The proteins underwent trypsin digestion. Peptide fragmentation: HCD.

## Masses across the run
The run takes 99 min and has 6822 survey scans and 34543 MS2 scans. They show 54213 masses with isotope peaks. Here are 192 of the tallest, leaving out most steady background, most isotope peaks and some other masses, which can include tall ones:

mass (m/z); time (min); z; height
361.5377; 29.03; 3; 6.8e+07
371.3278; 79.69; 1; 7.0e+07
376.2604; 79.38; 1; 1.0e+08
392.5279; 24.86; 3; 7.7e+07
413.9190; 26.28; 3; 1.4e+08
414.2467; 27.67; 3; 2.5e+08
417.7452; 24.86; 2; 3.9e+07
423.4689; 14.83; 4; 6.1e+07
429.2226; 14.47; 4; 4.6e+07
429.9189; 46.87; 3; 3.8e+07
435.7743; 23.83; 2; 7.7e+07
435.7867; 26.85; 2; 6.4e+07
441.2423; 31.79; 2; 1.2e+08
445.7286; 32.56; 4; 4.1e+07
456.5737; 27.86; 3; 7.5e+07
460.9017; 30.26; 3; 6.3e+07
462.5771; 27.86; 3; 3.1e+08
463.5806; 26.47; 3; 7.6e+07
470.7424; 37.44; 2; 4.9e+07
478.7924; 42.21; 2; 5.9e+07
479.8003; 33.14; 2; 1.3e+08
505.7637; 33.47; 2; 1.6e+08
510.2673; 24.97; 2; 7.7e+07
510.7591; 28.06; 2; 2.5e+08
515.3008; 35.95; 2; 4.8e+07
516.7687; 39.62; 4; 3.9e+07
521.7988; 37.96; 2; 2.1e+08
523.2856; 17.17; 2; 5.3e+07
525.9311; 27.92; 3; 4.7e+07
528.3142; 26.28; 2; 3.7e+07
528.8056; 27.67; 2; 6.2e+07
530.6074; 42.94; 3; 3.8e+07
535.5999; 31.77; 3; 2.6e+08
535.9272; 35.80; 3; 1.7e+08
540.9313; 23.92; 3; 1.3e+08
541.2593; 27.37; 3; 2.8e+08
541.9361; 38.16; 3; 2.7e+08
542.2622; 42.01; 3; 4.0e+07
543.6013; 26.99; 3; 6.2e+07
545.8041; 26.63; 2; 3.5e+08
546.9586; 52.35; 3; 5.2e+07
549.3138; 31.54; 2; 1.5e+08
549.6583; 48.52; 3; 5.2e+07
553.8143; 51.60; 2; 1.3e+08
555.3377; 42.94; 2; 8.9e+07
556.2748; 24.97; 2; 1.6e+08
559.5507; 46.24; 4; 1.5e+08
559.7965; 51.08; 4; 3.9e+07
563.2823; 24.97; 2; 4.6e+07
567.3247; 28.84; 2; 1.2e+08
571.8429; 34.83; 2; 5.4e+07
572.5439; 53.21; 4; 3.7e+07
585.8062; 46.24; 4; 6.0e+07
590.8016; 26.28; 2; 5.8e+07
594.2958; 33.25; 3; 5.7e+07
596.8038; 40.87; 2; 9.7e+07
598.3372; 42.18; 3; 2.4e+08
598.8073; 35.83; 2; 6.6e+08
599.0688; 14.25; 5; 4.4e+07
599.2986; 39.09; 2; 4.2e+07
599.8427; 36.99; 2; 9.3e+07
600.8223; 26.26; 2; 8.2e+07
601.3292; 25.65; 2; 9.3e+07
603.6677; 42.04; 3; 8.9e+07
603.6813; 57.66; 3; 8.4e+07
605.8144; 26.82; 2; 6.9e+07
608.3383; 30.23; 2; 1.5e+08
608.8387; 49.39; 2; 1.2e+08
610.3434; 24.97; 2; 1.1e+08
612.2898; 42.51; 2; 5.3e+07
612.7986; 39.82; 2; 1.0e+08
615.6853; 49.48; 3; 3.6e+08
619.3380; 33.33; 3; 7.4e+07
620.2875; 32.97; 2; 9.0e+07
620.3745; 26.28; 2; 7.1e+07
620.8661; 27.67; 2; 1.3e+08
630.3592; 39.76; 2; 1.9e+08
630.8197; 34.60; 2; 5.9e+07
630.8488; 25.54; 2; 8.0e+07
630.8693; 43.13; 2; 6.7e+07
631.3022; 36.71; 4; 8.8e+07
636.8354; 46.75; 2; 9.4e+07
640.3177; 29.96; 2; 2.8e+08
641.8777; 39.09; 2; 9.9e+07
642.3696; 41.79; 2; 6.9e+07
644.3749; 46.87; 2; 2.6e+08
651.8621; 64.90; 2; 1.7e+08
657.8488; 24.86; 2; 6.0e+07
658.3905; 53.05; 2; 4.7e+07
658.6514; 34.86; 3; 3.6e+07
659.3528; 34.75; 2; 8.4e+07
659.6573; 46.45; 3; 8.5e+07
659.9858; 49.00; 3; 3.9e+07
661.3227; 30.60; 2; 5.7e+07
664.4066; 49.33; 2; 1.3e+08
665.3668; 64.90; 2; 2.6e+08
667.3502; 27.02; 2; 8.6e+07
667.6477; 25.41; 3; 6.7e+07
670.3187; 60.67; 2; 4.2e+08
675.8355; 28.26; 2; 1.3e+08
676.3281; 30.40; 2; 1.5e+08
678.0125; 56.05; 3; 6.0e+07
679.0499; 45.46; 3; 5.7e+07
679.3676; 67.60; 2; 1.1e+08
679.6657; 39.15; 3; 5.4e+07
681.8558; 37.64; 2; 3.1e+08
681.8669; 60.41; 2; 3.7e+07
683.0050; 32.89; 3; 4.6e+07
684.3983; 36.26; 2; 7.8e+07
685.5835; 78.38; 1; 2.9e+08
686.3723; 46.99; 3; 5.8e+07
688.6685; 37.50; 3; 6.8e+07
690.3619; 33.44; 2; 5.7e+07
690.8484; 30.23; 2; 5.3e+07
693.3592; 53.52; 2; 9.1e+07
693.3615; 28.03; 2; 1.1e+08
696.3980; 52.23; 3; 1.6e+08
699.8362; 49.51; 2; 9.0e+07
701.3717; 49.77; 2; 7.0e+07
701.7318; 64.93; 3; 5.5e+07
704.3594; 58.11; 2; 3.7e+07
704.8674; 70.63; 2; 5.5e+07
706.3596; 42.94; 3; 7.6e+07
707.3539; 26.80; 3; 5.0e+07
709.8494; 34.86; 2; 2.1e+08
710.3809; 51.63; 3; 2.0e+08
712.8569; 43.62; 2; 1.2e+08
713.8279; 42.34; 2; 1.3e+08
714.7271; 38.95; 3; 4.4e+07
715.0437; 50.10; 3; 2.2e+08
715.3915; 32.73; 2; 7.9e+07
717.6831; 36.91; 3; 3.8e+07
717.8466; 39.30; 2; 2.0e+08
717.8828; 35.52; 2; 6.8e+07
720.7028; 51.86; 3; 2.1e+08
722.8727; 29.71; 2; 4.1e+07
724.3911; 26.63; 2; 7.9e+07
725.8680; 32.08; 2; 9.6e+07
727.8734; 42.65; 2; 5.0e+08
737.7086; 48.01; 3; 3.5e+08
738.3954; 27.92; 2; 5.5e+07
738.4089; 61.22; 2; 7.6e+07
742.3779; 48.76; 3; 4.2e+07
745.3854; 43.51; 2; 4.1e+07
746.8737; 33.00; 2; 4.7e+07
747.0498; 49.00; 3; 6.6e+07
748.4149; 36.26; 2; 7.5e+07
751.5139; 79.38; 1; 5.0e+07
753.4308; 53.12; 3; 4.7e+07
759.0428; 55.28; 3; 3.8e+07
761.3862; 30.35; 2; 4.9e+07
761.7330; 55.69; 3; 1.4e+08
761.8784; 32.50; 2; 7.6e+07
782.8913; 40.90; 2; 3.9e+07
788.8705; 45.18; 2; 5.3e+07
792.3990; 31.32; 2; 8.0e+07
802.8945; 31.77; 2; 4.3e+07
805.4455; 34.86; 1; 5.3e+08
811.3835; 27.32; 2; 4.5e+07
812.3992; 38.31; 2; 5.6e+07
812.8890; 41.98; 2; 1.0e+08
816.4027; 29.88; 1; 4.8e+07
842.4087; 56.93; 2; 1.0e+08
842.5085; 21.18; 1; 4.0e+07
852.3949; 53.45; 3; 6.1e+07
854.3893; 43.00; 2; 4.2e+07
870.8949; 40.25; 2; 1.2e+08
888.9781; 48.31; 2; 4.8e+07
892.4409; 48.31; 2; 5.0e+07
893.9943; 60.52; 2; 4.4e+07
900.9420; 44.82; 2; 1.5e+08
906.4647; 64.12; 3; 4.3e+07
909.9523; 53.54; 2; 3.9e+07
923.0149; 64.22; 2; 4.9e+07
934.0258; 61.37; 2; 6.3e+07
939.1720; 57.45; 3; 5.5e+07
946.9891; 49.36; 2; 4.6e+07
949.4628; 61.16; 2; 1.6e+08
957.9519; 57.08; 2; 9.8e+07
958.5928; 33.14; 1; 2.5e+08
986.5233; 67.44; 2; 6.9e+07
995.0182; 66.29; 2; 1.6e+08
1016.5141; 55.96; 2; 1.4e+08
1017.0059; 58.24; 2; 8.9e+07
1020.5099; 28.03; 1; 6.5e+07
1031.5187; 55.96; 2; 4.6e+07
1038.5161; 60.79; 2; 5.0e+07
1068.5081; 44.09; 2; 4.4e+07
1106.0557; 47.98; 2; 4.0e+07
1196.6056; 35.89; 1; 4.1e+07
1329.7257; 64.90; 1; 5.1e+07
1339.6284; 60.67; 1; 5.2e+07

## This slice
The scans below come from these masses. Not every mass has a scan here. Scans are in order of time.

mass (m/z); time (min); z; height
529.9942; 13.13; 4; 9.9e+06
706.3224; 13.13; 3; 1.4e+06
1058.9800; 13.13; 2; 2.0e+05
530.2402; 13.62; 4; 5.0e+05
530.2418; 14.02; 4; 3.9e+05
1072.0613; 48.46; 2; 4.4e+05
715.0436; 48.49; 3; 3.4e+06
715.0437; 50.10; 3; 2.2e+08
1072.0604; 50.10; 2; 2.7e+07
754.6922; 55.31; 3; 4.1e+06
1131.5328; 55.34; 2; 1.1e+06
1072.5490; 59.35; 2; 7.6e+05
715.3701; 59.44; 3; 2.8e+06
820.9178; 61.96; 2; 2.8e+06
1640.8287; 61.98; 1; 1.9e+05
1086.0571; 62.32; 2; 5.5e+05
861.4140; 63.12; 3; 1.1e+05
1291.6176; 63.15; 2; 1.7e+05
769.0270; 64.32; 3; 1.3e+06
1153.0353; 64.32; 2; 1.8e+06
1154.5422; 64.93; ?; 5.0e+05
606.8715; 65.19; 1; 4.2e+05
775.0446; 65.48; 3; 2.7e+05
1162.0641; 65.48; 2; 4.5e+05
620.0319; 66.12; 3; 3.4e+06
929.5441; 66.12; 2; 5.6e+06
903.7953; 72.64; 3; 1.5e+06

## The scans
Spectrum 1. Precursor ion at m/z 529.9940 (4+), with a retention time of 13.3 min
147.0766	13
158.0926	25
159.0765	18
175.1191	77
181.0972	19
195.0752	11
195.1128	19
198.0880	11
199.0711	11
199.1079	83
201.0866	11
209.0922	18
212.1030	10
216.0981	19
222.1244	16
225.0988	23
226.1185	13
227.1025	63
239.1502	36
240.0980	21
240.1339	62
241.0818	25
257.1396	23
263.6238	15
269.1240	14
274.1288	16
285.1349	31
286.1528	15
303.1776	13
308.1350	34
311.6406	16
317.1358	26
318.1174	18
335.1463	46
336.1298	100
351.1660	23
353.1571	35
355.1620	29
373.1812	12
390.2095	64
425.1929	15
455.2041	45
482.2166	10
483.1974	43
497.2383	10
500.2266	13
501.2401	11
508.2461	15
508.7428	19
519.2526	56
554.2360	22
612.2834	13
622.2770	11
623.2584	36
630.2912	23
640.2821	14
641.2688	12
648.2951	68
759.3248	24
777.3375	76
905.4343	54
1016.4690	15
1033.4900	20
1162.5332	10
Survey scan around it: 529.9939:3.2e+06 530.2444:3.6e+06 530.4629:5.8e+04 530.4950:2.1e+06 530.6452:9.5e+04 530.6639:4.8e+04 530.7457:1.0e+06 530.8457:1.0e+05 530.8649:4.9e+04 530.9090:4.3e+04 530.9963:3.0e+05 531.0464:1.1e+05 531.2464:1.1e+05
Fragment annotation:
mz,ion
336.1298,b3-NH3
199.1079,internal EP-CO
175.1191,y1
777.3375,y6
648.2951,y5
390.2095,y3
227.1025,internal EP
519.2526,y4
905.4343,y7
335.1463,b3-H2O
483.1974,b4-NH3
353.1571,b3
285.1349,internal HF
355.1620,internal PEQ
158.0926,y1-NH3
759.3248,y6-H2O
257.1396,internal HF-CO
225.0988,internal SH
630.2912,y10++
554.2360,b5-NH3
1033.4900,y8
216.0981,b2
209.0922,internal EP-H2O
159.0765,internal AS
1016.4690,y8-NH3
508.2461,y8-H2O++
286.1528,y2-NH3
640.2821,b6-H2O
500.2266,b4
303.1776,y2
641.2688,b6-NH3
373.1812,y3-NH3
198.0880,b2-H2O
199.0711,b2-NH3
501.2401,y4-H2O
201.0866,internal AE
1162.5332,y9
482.2166,b4-H2O
Putative peptide: QSHFASAEPEQKEEESQR
Confidence in the match: confident, 99%

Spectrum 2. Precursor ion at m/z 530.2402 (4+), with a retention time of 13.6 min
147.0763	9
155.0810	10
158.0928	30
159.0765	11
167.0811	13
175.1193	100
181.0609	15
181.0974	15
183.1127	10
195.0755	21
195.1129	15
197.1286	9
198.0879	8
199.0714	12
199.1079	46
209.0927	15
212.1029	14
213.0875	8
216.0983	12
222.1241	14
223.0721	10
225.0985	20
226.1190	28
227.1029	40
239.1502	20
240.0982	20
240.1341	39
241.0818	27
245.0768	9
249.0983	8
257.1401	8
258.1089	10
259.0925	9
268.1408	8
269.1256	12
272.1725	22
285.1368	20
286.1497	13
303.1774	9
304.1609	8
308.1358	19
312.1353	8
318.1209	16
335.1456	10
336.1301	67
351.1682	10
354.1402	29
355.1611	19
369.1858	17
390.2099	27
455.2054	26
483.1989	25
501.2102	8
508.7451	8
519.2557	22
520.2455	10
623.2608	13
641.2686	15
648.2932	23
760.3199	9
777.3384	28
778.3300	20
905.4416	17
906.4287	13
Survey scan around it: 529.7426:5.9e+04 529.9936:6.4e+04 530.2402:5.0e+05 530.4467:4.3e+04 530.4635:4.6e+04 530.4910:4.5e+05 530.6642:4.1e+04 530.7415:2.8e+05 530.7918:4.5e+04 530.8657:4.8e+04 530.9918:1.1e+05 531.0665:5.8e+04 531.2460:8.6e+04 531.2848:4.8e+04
Relative to scan 1, this peptide measures about 0.98 Da heavier. Recurring here: scan 1's y1, y2, y3, y4, y5, y6 and y7. Shifted by that mass: scan 1's b3 to 354.1402, b4 to 501.2102.
Fragment annotation:
mz,ion
175.1193,y1
336.1301,b3-H2O
158.0928,y1-NH3
354.1402,b3
777.3384,y6
390.2099,y3
483.1989,b4-H2O
648.2932,y5
519.2557,y4
355.1611,internal PEQ
905.4416,y7
641.2686,b6-H2O
286.1497,y2-NH3
199.0714,b2-H2O
760.3199,y6-NH3
303.1774,y2
501.2102,b4
Putative peptide: Q[Deamidated]SHFASAEPEQKEEESQR
Confidence in the match: probable, 90%

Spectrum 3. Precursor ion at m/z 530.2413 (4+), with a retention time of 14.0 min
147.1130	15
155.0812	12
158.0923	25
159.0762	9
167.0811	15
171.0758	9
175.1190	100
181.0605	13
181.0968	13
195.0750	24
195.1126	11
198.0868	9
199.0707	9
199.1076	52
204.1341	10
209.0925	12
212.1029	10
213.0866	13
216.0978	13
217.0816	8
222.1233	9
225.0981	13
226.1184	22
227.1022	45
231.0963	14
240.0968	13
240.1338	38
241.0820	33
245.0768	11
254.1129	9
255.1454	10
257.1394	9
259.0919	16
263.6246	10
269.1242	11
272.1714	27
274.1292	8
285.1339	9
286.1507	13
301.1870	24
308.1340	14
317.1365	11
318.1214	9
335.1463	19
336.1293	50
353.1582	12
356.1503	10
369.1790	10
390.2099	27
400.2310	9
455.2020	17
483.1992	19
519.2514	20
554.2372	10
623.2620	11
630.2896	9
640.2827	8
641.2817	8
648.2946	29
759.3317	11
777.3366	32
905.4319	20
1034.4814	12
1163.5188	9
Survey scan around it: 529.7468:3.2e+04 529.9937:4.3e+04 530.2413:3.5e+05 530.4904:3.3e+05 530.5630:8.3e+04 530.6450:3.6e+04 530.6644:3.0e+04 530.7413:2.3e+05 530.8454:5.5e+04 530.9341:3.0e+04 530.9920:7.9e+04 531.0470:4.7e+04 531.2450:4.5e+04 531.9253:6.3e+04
The same precursor as scan 2 and at about the same time. A modification may sit on another residue here, which would move the fragments between the two sites. Recurring here: that scan's y1, y3, y4, y5, y6 and y7.
Fragment annotation:
mz,ion
175.1190,y1
199.1076,internal EP-CO
336.1293,b3-NH3
227.1022,internal EP
241.0820,internal EQ[Deamidated]-H2O
777.3366,y6
648.2946,y5
390.2099,y3
158.0923,y1-NH3
519.2514,y4
905.4319,y7
483.1992,b4-NH3
335.1463,b3-H2O
259.0919,internal EQ[Deamidated]
231.0963,internal EQ[Deamidated]-CO
216.0978,b2
286.1507,y2-NH3
225.0981,internal SH
1034.4814,y8
209.0925,internal EP-H2O
353.1582,b3
759.3317,y6-H2O
554.2372,b5-NH3
1163.5188,y9
199.0707,b2-NH3
159.0762,internal AS
198.0868,b2-H2O
630.2896,y5-H2O
285.1339,internal HF
257.1394,internal HF-CO
217.0816,internal ES
640.2827,b6-H2O
Putative peptide: QSHFASAEPEQ[Deamidated]KEEESQR
Confidence in the match: probable, 90%
Next best: QSHFASAEPEQKEEESQR picked at isotope +1, unlikely, 5%
The extra dalton could be deamidation or an isotope peak.

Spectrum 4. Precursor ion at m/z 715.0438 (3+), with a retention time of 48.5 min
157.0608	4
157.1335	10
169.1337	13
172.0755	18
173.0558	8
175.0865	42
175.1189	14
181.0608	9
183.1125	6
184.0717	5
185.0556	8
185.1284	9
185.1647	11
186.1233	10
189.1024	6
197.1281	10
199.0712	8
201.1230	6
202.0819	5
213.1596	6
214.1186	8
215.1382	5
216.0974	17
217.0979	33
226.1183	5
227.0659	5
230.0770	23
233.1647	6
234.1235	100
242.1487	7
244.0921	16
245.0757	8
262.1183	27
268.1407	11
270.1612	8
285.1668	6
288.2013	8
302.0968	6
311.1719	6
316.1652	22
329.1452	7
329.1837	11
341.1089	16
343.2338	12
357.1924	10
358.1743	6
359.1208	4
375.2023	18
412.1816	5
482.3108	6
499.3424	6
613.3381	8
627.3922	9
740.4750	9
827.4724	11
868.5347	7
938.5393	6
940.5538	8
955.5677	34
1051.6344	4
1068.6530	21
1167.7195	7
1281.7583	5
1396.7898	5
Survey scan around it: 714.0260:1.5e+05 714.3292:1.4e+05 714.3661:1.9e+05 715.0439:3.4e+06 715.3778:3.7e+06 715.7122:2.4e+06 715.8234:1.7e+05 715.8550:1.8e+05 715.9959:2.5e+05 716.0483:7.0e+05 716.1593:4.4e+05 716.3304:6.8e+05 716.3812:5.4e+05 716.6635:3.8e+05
Fragment annotation:
mz,ion
234.1235,a2
955.5677,y8
262.1183,b2
1068.6530,y9
375.2023,b3
341.1089,internal EDN-H2O
244.0921,internal AGD
343.2338,y3
329.1837,internal ISQ
357.1924,b3-H2O
740.4750,y6
627.3922,y5
1167.7195,y10
868.5347,y7
242.1487,internal LAG
329.1452,internal DNV
302.0968,internal GDE
938.5393,y8-NH3
311.1719,internal ISQ-H2O
482.3108,y4-NH3
358.1743,b3-NH3
1281.7583,y11
1396.7898,y12
1051.6344,y9-NH3
359.1208,internal EDN
Putative peptide: NFLAGDEDNVISQIQRPVK
Confidence in the match: confident, 99%

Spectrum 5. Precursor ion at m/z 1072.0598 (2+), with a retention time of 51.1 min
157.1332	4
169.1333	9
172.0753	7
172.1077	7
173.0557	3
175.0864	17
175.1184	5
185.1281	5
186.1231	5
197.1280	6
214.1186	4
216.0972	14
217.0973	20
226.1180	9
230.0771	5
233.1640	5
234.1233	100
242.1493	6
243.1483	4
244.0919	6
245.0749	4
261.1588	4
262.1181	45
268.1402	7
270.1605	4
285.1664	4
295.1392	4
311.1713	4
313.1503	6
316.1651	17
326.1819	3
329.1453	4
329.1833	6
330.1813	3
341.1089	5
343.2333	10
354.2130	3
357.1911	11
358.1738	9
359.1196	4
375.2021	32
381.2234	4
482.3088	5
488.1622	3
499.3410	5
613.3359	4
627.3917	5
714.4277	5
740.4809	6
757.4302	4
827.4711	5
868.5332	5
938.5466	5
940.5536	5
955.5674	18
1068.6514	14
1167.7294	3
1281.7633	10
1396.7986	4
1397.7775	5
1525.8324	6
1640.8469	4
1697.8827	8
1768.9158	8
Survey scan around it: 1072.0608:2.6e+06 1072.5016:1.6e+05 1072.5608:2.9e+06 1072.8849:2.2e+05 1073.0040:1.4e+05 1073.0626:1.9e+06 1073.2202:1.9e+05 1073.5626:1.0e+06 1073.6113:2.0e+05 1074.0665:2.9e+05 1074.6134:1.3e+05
The same neutral mass as scan 4, in a different charge state, but 3 min later. The peaks in common include scan 4's y5, y6, y7, y8, y9, y10, y11 and y12.
Fragment annotation:
mz,ion
234.1233,a2
262.1181,b2
375.2021,b3
955.5674,y8
216.0972,internal SQ
1068.6514,y9
357.1911,b3-H2O
343.2333,y3
1281.7633,y11
169.1333,internal PV-CO
358.1738,b3-NH3
1768.9158,y16
1697.8827,y15
242.1493,internal QI
244.0919,internal AGD
740.4809,y6
329.1833,internal ISQ
1525.8324,y13
197.1280,internal PV
186.1231,internal NV-CO
868.5332,y7
627.3917,y5
938.5466,y8-NH3
482.3088,y4-NH3
185.1281,internal LA
230.0771,internal DN
233.1640,internal FL-CO
341.1089,internal EDN-H2O
1640.8469,y14
214.1186,internal NV
311.1713,internal ISQ-H2O
285.1664,internal QR
261.1588,internal FL
157.1332,internal LA-CO
245.0749,internal DE
1396.7986,y12
329.1453,internal DNV
359.1196,internal EDN
1167.7294,y10
173.0557,internal GD
Putative peptide: NFLAGDEDNVISQIQRPVK
Confidence in the match: confident, 99%

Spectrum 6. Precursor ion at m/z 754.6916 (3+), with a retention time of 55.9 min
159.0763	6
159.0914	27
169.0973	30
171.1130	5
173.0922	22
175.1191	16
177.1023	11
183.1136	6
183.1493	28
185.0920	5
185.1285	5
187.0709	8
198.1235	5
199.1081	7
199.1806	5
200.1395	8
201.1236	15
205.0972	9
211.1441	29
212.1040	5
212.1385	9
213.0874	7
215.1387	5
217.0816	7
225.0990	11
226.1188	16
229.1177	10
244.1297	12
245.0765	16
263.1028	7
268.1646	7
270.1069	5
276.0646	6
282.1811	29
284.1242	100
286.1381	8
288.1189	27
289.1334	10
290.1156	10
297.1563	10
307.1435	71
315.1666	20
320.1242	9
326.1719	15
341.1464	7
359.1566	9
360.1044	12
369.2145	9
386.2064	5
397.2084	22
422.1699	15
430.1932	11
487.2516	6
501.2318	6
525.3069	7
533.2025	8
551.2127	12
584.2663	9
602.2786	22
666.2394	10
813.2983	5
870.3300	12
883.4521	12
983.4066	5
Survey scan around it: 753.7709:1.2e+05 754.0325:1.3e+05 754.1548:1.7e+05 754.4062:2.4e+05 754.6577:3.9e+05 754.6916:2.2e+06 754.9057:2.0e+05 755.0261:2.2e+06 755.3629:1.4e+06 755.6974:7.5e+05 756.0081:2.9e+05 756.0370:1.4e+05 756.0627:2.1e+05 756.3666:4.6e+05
Fragment annotation:
mz,ion
284.1242,internal PAD
307.1435,y2
282.1811,internal PLA
288.1189,b3
173.0922,b2
602.2786,b6
397.2084,internal DPLA
315.1666,internal DAK
422.1699,y3
326.1719,internal DPL
244.1297,b5++
870.3300,y7
551.2127,y4
360.1044,internal DED
883.4521,b9
430.1932,internal DAKD
289.1334,y2-H2O
666.2394,y5
290.1156,y2-NH3
359.1566,b4
320.1242,internal GFD
584.2663,b6-H2O
533.2025,y4-H2O
286.1381,internal DLG
341.1464,b4-H2O
487.2516,b5
270.1069,b3-H2O
983.4066,y8
386.2064,internal ADAK
Putative peptide: TADAKDPLAIPADLGFDEDC[Carbamidomethyl]K
Confidence in the match: confident, 99%

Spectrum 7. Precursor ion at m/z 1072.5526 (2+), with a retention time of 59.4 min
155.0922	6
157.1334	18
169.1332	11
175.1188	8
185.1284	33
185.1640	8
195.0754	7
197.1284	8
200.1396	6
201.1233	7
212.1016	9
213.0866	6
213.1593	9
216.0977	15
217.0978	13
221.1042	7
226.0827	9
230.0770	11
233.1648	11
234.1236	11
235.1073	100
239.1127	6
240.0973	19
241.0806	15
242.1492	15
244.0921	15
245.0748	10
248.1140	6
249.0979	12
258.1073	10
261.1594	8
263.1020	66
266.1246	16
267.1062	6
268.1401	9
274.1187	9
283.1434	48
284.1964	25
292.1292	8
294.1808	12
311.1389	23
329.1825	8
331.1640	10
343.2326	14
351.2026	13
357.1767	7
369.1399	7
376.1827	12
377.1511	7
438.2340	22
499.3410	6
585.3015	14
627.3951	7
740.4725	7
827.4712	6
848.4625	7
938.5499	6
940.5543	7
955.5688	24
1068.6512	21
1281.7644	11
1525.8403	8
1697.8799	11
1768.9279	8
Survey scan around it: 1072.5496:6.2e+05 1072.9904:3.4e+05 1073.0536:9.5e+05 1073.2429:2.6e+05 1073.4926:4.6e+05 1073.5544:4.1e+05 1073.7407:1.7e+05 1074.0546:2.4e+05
Relative to scan 4, this peptide measures about 0.98 Da heavier. Shared peaks include that scan's y3, y5, y6, y8, y9 and y11. Shifted by that mass: scan 4's b2 to 263.1020, b3 to 376.1827.
Fragment annotation:
mz,ion
235.1073,a2
263.1020,b2
955.5688,y8
1068.6512,y9
244.0921,internal AGD
242.1492,internal LAG
343.2326,y3
376.1827,b3
1281.7644,y11
1697.8799,y15
329.1825,internal ISQ
1525.8403,y13
1768.9279,y16
627.3951,y5
740.4725,y6
357.1767,internal LAGD
499.3410,y4
938.5499,y8-NH3
Putative peptide: N[Deamidated]FLAGDEDNVISQIQRPVK
Confidence in the match: probable, 95%

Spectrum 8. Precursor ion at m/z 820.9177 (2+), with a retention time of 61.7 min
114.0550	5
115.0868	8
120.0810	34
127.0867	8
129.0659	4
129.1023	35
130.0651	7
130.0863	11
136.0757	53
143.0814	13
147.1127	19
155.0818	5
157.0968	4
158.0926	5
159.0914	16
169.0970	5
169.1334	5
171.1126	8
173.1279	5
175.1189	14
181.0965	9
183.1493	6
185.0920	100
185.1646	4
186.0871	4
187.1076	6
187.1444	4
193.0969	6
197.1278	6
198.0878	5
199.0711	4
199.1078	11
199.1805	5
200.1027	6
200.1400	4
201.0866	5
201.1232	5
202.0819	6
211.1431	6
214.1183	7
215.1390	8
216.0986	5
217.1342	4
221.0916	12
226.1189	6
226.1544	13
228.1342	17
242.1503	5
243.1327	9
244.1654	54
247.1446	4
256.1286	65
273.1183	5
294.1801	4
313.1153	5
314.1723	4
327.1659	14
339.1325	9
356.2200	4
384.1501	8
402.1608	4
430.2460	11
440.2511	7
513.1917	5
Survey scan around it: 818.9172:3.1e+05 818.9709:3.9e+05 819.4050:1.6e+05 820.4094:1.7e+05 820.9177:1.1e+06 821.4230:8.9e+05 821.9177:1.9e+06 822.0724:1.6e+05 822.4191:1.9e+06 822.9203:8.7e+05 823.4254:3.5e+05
Fragment annotation:
mz,ion
185.0920,b2
256.1286,b3
244.1654,y2
129.1023,y1-H2O
147.1127,y1
228.1342,a3
159.0914,imm(W)
327.1659,b4
226.1544,y2-H2O
143.0814,internal AA
430.2460,y3
130.0863,y1-NH3
243.1327,internal EL
115.0868,internal AA-CO
215.1390,internal EL-CO
214.1183,internal AAA
200.1027,internal AQ
202.0819,internal SN
273.1183,internal SNA
201.0866,internal AE
158.0926,internal NA-CO
216.0986,internal QS
114.0550,b1
198.0878,internal QS-H2O
157.0968,a2
186.0871,internal NA
314.1723,internal AEL
402.1608,internal SNAE
356.2200,internal ELL
Putative peptide: [Acetyl]-AAAAQSNAELLEWPK
Confidence in the match: confident, 99%

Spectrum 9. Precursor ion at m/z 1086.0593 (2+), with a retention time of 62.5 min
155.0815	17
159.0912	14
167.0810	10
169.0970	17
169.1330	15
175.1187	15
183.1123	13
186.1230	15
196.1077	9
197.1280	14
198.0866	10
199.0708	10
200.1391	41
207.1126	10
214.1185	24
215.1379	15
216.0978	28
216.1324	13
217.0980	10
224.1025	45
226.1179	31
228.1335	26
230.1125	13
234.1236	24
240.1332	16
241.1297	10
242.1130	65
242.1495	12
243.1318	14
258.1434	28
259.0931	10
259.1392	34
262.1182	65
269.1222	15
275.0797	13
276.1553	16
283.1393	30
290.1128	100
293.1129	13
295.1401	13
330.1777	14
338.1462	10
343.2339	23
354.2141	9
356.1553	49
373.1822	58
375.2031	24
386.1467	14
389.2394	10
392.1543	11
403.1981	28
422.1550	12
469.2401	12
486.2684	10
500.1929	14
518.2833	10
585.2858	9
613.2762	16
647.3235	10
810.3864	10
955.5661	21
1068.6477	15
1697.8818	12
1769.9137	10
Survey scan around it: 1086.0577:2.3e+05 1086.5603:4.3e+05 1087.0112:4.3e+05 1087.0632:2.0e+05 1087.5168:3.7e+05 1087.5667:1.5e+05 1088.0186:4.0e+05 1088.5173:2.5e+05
Fragment annotation:
mz,ion
290.1128,b2
262.1182,a2
403.1981,b3
375.2031,a3
343.2339,y3
955.5661,y8
1068.6477,y9
242.1495,internal LAG
1697.8818,y15
Putative peptide: [Formyl]-NFLAGDEDNVISQIQRPVK
Confidence in the match: unlikely, 30%

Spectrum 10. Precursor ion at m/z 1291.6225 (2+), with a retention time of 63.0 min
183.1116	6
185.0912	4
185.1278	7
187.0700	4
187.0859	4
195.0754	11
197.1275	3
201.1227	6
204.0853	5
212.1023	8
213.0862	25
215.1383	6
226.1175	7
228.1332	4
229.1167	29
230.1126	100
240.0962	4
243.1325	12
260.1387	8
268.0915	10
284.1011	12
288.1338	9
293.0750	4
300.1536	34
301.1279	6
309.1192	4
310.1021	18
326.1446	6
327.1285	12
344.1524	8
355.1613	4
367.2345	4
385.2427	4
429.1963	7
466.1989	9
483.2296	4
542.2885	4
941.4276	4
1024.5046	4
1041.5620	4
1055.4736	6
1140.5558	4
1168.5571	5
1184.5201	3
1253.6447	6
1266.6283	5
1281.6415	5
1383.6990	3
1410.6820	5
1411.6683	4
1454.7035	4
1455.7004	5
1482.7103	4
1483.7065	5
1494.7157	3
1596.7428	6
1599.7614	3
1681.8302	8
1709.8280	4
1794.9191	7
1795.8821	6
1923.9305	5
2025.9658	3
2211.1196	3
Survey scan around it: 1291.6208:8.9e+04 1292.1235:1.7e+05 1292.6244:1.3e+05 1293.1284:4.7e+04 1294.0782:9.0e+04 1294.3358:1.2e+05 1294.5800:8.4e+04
Fragment annotation:
mz,ion
230.1126,y2
300.1536,b3
229.1167,b2
213.0862,y2-NH3
327.1285,y3-NH3
243.1325,internal LE
288.1338,internal TW
344.1524,y3
260.1387,internal TW-CO
212.1023,y2-H2O
1681.8302,a16
185.1278,internal AL
429.1963,internal DALE
1596.7428,b15
201.1227,a2
301.1279,internal WN
326.1446,y3-H2O
215.1383,internal LE-CO
1266.6283,b11
1455.7004,a13 13C
1483.7065,b13 13C
1168.5571,b21-NH3++
1709.8280,b16
1482.7103,b13
483.2296,internal PDNR
1454.7035,a13
228.1332,internal GGL
1024.5046,b9
187.0700,internal DA
542.2885,b5
Putative peptide: LDALEPDNRIESEGGLIETWNPN
Confidence in the match: probable, 90%

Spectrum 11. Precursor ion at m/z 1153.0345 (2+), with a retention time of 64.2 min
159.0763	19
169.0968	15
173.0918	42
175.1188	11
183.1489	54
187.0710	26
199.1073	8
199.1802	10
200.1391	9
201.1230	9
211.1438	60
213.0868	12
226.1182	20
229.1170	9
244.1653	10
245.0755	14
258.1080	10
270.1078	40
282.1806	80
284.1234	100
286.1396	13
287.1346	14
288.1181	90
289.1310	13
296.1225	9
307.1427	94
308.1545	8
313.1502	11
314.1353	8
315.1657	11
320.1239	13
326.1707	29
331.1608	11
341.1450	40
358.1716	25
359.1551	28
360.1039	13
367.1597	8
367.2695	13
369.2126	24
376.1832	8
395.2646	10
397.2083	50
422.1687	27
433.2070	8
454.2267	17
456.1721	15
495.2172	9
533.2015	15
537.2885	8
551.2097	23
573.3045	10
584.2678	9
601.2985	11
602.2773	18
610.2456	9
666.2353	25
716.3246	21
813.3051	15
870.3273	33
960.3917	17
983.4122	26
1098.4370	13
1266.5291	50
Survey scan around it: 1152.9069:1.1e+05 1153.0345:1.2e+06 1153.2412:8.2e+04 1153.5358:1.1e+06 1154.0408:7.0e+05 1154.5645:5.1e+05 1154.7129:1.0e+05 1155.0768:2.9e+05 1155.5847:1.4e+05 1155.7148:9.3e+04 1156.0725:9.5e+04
Fragment annotation: none
Putative peptide: no reliable match

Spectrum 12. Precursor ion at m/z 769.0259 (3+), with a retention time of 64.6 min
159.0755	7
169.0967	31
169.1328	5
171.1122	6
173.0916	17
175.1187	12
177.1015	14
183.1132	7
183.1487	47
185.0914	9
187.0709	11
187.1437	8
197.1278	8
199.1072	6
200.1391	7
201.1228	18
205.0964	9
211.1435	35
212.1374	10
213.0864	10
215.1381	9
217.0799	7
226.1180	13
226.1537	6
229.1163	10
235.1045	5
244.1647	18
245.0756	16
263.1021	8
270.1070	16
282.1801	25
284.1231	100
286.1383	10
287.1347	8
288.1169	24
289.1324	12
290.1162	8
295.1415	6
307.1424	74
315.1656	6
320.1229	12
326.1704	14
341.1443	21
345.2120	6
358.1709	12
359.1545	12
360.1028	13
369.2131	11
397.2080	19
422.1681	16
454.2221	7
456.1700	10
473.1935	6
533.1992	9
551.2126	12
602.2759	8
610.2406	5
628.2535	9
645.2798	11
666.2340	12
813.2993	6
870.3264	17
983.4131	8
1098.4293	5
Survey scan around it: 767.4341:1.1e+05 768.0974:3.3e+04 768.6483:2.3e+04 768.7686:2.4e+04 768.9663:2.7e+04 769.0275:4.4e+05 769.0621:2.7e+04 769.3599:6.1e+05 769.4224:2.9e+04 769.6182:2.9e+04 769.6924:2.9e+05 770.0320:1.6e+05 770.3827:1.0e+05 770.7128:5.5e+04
Compared with scan 6, this peptide measures about 43.00 Da heavier. Shared peaks include scan 6's b3, b4, y2, y3, y4, y5, y7 and y8. Moved by the same mass: scan 6's b6 to 645.2798.
Fragment annotation:
mz,ion
284.1231,internal PAD
307.1424,y2
282.1801,internal PLA
288.1169,b3
341.1443,b4-H2O
397.2080,internal DPLA
173.0916,b2
870.3264,y7
422.1681,y3
270.1070,b3-H2O
326.1704,internal DPL
360.1028,internal DED
289.1324,y2-H2O
320.1229,internal GFD
359.1545,b4
551.2126,y4
358.1709,internal DAK[Carbamyl]
666.2340,y5
645.2798,b6
286.1383,internal DLG
533.1992,y4-H2O
628.2535,b6-NH3
290.1162,y2-NH3
983.4131,y8
473.1935,internal DAK[Carbamyl]D
813.2993,y6
1098.4293,y9
Putative peptide: TADAK[Carbamyl]DPLAIPADLGFDEDC[Carbamidomethyl]K
Confidence in the match: probable, 90%

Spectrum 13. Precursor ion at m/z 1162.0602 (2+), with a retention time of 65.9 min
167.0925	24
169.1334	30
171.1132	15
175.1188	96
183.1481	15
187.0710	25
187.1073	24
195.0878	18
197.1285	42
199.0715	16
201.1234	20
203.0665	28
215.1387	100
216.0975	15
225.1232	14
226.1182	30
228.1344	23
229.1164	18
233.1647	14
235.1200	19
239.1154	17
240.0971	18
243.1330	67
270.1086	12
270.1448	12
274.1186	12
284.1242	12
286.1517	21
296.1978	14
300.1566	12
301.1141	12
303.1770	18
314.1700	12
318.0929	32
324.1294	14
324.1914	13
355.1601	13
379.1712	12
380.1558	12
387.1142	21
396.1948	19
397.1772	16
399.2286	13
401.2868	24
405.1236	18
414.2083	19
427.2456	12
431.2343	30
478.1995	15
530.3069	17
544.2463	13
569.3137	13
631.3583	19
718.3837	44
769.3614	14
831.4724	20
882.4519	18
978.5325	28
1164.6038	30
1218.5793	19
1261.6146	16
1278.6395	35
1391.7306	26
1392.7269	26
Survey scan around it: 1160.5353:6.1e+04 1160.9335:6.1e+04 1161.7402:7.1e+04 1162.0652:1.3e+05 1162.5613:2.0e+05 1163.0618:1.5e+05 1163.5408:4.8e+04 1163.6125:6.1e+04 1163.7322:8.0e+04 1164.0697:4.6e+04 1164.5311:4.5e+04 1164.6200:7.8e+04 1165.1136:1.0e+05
Fragment annotation:
mz,ion
215.1387,a2
175.1188,y1
243.1330,b2
718.3837,y6
1278.6395,y11
318.0929,internal SDD
1164.6038,y10
431.2343,y3
978.5325,y8
203.0665,internal SD
1391.7306,y12
1392.7269,y12 13C
187.0710,internal GE
187.1073,internal VS
228.1344,internal LN
286.1517,y2-NH3
831.4724,y7
201.1234,internal IS
631.3583,y5
414.2083,y3-NH3
405.1236,internal SDDS
303.1770,y2
530.3069,y4
1261.6146,y11-NH3
225.1232,b2-H2O
324.1914,b3-H2O
274.1186,internal SW
301.1141,internal NGE
Putative peptide: ELVSDDSWLNGEFISTVQQR
Confidence in the match: confident, 99%

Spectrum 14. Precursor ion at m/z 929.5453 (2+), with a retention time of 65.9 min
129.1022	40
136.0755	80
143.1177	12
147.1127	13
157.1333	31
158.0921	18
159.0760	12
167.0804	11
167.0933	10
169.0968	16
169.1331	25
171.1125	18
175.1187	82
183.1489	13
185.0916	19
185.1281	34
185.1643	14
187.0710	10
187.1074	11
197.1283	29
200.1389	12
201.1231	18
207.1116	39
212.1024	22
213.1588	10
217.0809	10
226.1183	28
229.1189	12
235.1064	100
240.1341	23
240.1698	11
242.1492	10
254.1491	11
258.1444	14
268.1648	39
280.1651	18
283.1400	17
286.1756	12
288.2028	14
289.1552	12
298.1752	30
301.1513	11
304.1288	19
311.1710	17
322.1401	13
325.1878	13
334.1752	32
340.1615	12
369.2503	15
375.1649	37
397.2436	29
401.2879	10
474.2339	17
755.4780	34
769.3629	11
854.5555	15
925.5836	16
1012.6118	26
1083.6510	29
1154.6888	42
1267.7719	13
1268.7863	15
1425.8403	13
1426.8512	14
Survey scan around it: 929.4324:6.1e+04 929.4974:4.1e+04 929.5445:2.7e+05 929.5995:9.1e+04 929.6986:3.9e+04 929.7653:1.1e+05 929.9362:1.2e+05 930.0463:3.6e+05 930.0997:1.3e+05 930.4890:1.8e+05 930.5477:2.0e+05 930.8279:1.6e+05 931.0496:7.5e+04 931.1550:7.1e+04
Fragment annotation:
mz,ion
235.1064,b2
175.1187,y1
136.0755,imm(Y)
1154.6888,y12
268.1648,internal AVP
207.1116,a2
755.4780,y7
334.1752,b3
298.1752,internal PSL
397.2436,internal VPSL
1083.6510,y11
1012.6118,y10
240.1341,internal VSA-H2O
280.1651,internal PSL-H2O
158.0921,y1-NH3
925.5836,y9
1268.7863,y13 13C
258.1444,internal VSA
1426.8512,y15 13C
1267.7719,y13
1425.8403,y15
286.1756,internal VVS
301.1513,internal AASA
Putative peptide: YAVVSAIAASAVPSLVLAR
Confidence in the match: confident, 99%

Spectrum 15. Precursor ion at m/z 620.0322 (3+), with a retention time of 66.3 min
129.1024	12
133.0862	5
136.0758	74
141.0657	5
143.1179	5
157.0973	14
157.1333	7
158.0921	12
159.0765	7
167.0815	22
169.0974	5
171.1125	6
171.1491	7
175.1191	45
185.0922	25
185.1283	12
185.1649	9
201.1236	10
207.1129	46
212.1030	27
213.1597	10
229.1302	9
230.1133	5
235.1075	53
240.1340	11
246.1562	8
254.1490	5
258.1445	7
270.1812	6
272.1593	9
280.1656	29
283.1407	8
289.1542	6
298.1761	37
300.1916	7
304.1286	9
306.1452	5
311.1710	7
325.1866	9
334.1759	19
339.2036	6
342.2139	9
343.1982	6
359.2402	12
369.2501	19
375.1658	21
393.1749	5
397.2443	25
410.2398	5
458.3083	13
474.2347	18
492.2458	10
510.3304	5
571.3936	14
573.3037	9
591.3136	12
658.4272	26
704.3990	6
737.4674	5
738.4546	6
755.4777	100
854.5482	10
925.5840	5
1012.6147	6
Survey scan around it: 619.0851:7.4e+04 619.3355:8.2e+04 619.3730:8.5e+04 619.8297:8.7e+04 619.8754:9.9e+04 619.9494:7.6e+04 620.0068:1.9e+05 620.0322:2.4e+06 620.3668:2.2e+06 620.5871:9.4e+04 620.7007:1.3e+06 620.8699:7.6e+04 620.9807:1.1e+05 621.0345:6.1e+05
Same neutral mass as scan 14, in a different charge state and at about the same time. The peaks in common include scan 14's b2, b3, y1, y7, y9 and y10.
Fragment annotation:
mz,ion
755.4777,y7
136.0758,imm(Y)
235.1075,b2
207.1129,a2
175.1191,y1
298.1761,internal PSL
280.1656,internal PSL-H2O
212.1030,internal AAS-H2O
658.4272,y6
185.0922,internal PS
397.2443,internal VPSL
167.0815,internal PS-H2O
334.1759,b3
571.3936,y5
157.0973,internal PS-CO
458.3083,y4
591.3136,b6
158.0921,y1-NH3
185.1283,internal AI
359.2402,y3
240.1340,internal VSA-H2O
854.5482,y8
201.1236,internal SL
213.1597,internal LV
185.1649,internal LV-CO
229.1302,y2-NH3
573.3037,b6-H2O
342.2139,y3-NH3
272.1593,internal SAI
246.1562,y2
157.1333,internal AI-CO
300.1916,internal SLV
159.0765,internal SA
258.1445,internal VSA
343.1982,internal SAIA
1012.6147,y10
738.4546,y7-NH3
270.1812,internal AVV
171.1125,internal AV
704.3990,b7
925.5840,y9
254.1490,internal SAI-H2O
141.0657,internal SA-H2O
143.1179,internal AV-CO
230.1133,internal AAS
737.4674,y7-H2O
510.3304,internal PSLVL
Putative peptide: YAVVSAIAASAVPSLVLAR
Confidence in the match: confident, 99%

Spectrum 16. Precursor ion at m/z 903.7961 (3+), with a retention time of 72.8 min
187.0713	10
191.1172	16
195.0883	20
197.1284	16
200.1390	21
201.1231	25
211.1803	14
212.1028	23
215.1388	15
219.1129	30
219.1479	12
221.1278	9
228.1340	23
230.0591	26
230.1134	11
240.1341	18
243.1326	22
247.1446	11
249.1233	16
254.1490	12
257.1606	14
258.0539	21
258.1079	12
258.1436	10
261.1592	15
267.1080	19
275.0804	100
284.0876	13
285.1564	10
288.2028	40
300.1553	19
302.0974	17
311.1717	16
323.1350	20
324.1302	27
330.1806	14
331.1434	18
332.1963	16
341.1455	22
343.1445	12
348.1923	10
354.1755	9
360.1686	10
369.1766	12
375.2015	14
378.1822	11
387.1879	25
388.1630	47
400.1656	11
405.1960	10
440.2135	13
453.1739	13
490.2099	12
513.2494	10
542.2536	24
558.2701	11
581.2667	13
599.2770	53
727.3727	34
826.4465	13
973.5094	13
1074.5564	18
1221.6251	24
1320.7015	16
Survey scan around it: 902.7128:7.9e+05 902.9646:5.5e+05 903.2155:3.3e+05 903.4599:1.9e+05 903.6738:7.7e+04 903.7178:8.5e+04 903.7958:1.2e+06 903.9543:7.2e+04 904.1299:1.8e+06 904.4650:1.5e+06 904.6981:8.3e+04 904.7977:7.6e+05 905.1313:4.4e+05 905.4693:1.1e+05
Fragment annotation: none
Putative peptide: no peptide assigned

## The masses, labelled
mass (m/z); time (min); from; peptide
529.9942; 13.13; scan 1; QSHFASAEPEQKEEESQR
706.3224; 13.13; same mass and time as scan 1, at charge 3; QSHFASAEPEQKEEESQR
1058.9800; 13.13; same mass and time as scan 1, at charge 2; QSHFASAEPEQKEEESQR
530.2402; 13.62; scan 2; Q[Deamidated]SHFASAEPEQKEEESQR
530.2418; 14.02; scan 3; QSHFASAEPEQ[Deamidated]KEEESQR
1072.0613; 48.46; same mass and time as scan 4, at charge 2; NFLAGDEDNVISQIQRPVK
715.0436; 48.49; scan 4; NFLAGDEDNVISQIQRPVK
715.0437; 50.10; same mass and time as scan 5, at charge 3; NFLAGDEDNVISQIQRPVK
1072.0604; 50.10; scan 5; NFLAGDEDNVISQIQRPVK
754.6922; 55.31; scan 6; TADAKDPLAIPADLGFDEDC[Carbamidomethyl]K
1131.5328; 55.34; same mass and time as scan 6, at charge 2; TADAKDPLAIPADLGFDEDC[Carbamidomethyl]K
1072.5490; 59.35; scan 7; N[Deamidated]FLAGDEDNVISQIQRPVK
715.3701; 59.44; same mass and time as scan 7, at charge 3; N[Deamidated]FLAGDEDNVISQIQRPVK
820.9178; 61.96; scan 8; [Acetyl]-AAAAQSNAELLEWPK
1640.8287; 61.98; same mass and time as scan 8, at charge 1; [Acetyl]-AAAAQSNAELLEWPK
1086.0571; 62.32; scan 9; [Formyl]-NFLAGDEDNVISQIQRPVK (only a guess)
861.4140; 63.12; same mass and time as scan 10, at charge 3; LDALEPDNRIESEGGLIETWNPN
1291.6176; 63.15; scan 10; LDALEPDNRIESEGGLIETWNPN
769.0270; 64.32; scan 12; TADAK[Carbamyl]DPLAIPADLGFDEDC[Carbamidomethyl]K
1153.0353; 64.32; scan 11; unknown
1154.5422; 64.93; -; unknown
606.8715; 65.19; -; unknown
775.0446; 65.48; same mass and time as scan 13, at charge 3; ELVSDDSWLNGEFISTVQQR
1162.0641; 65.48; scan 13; ELVSDDSWLNGEFISTVQQR
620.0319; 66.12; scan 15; YAVVSAIAASAVPSLVLAR
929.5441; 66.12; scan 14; YAVVSAIAASAVPSLVLAR
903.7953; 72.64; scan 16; unknown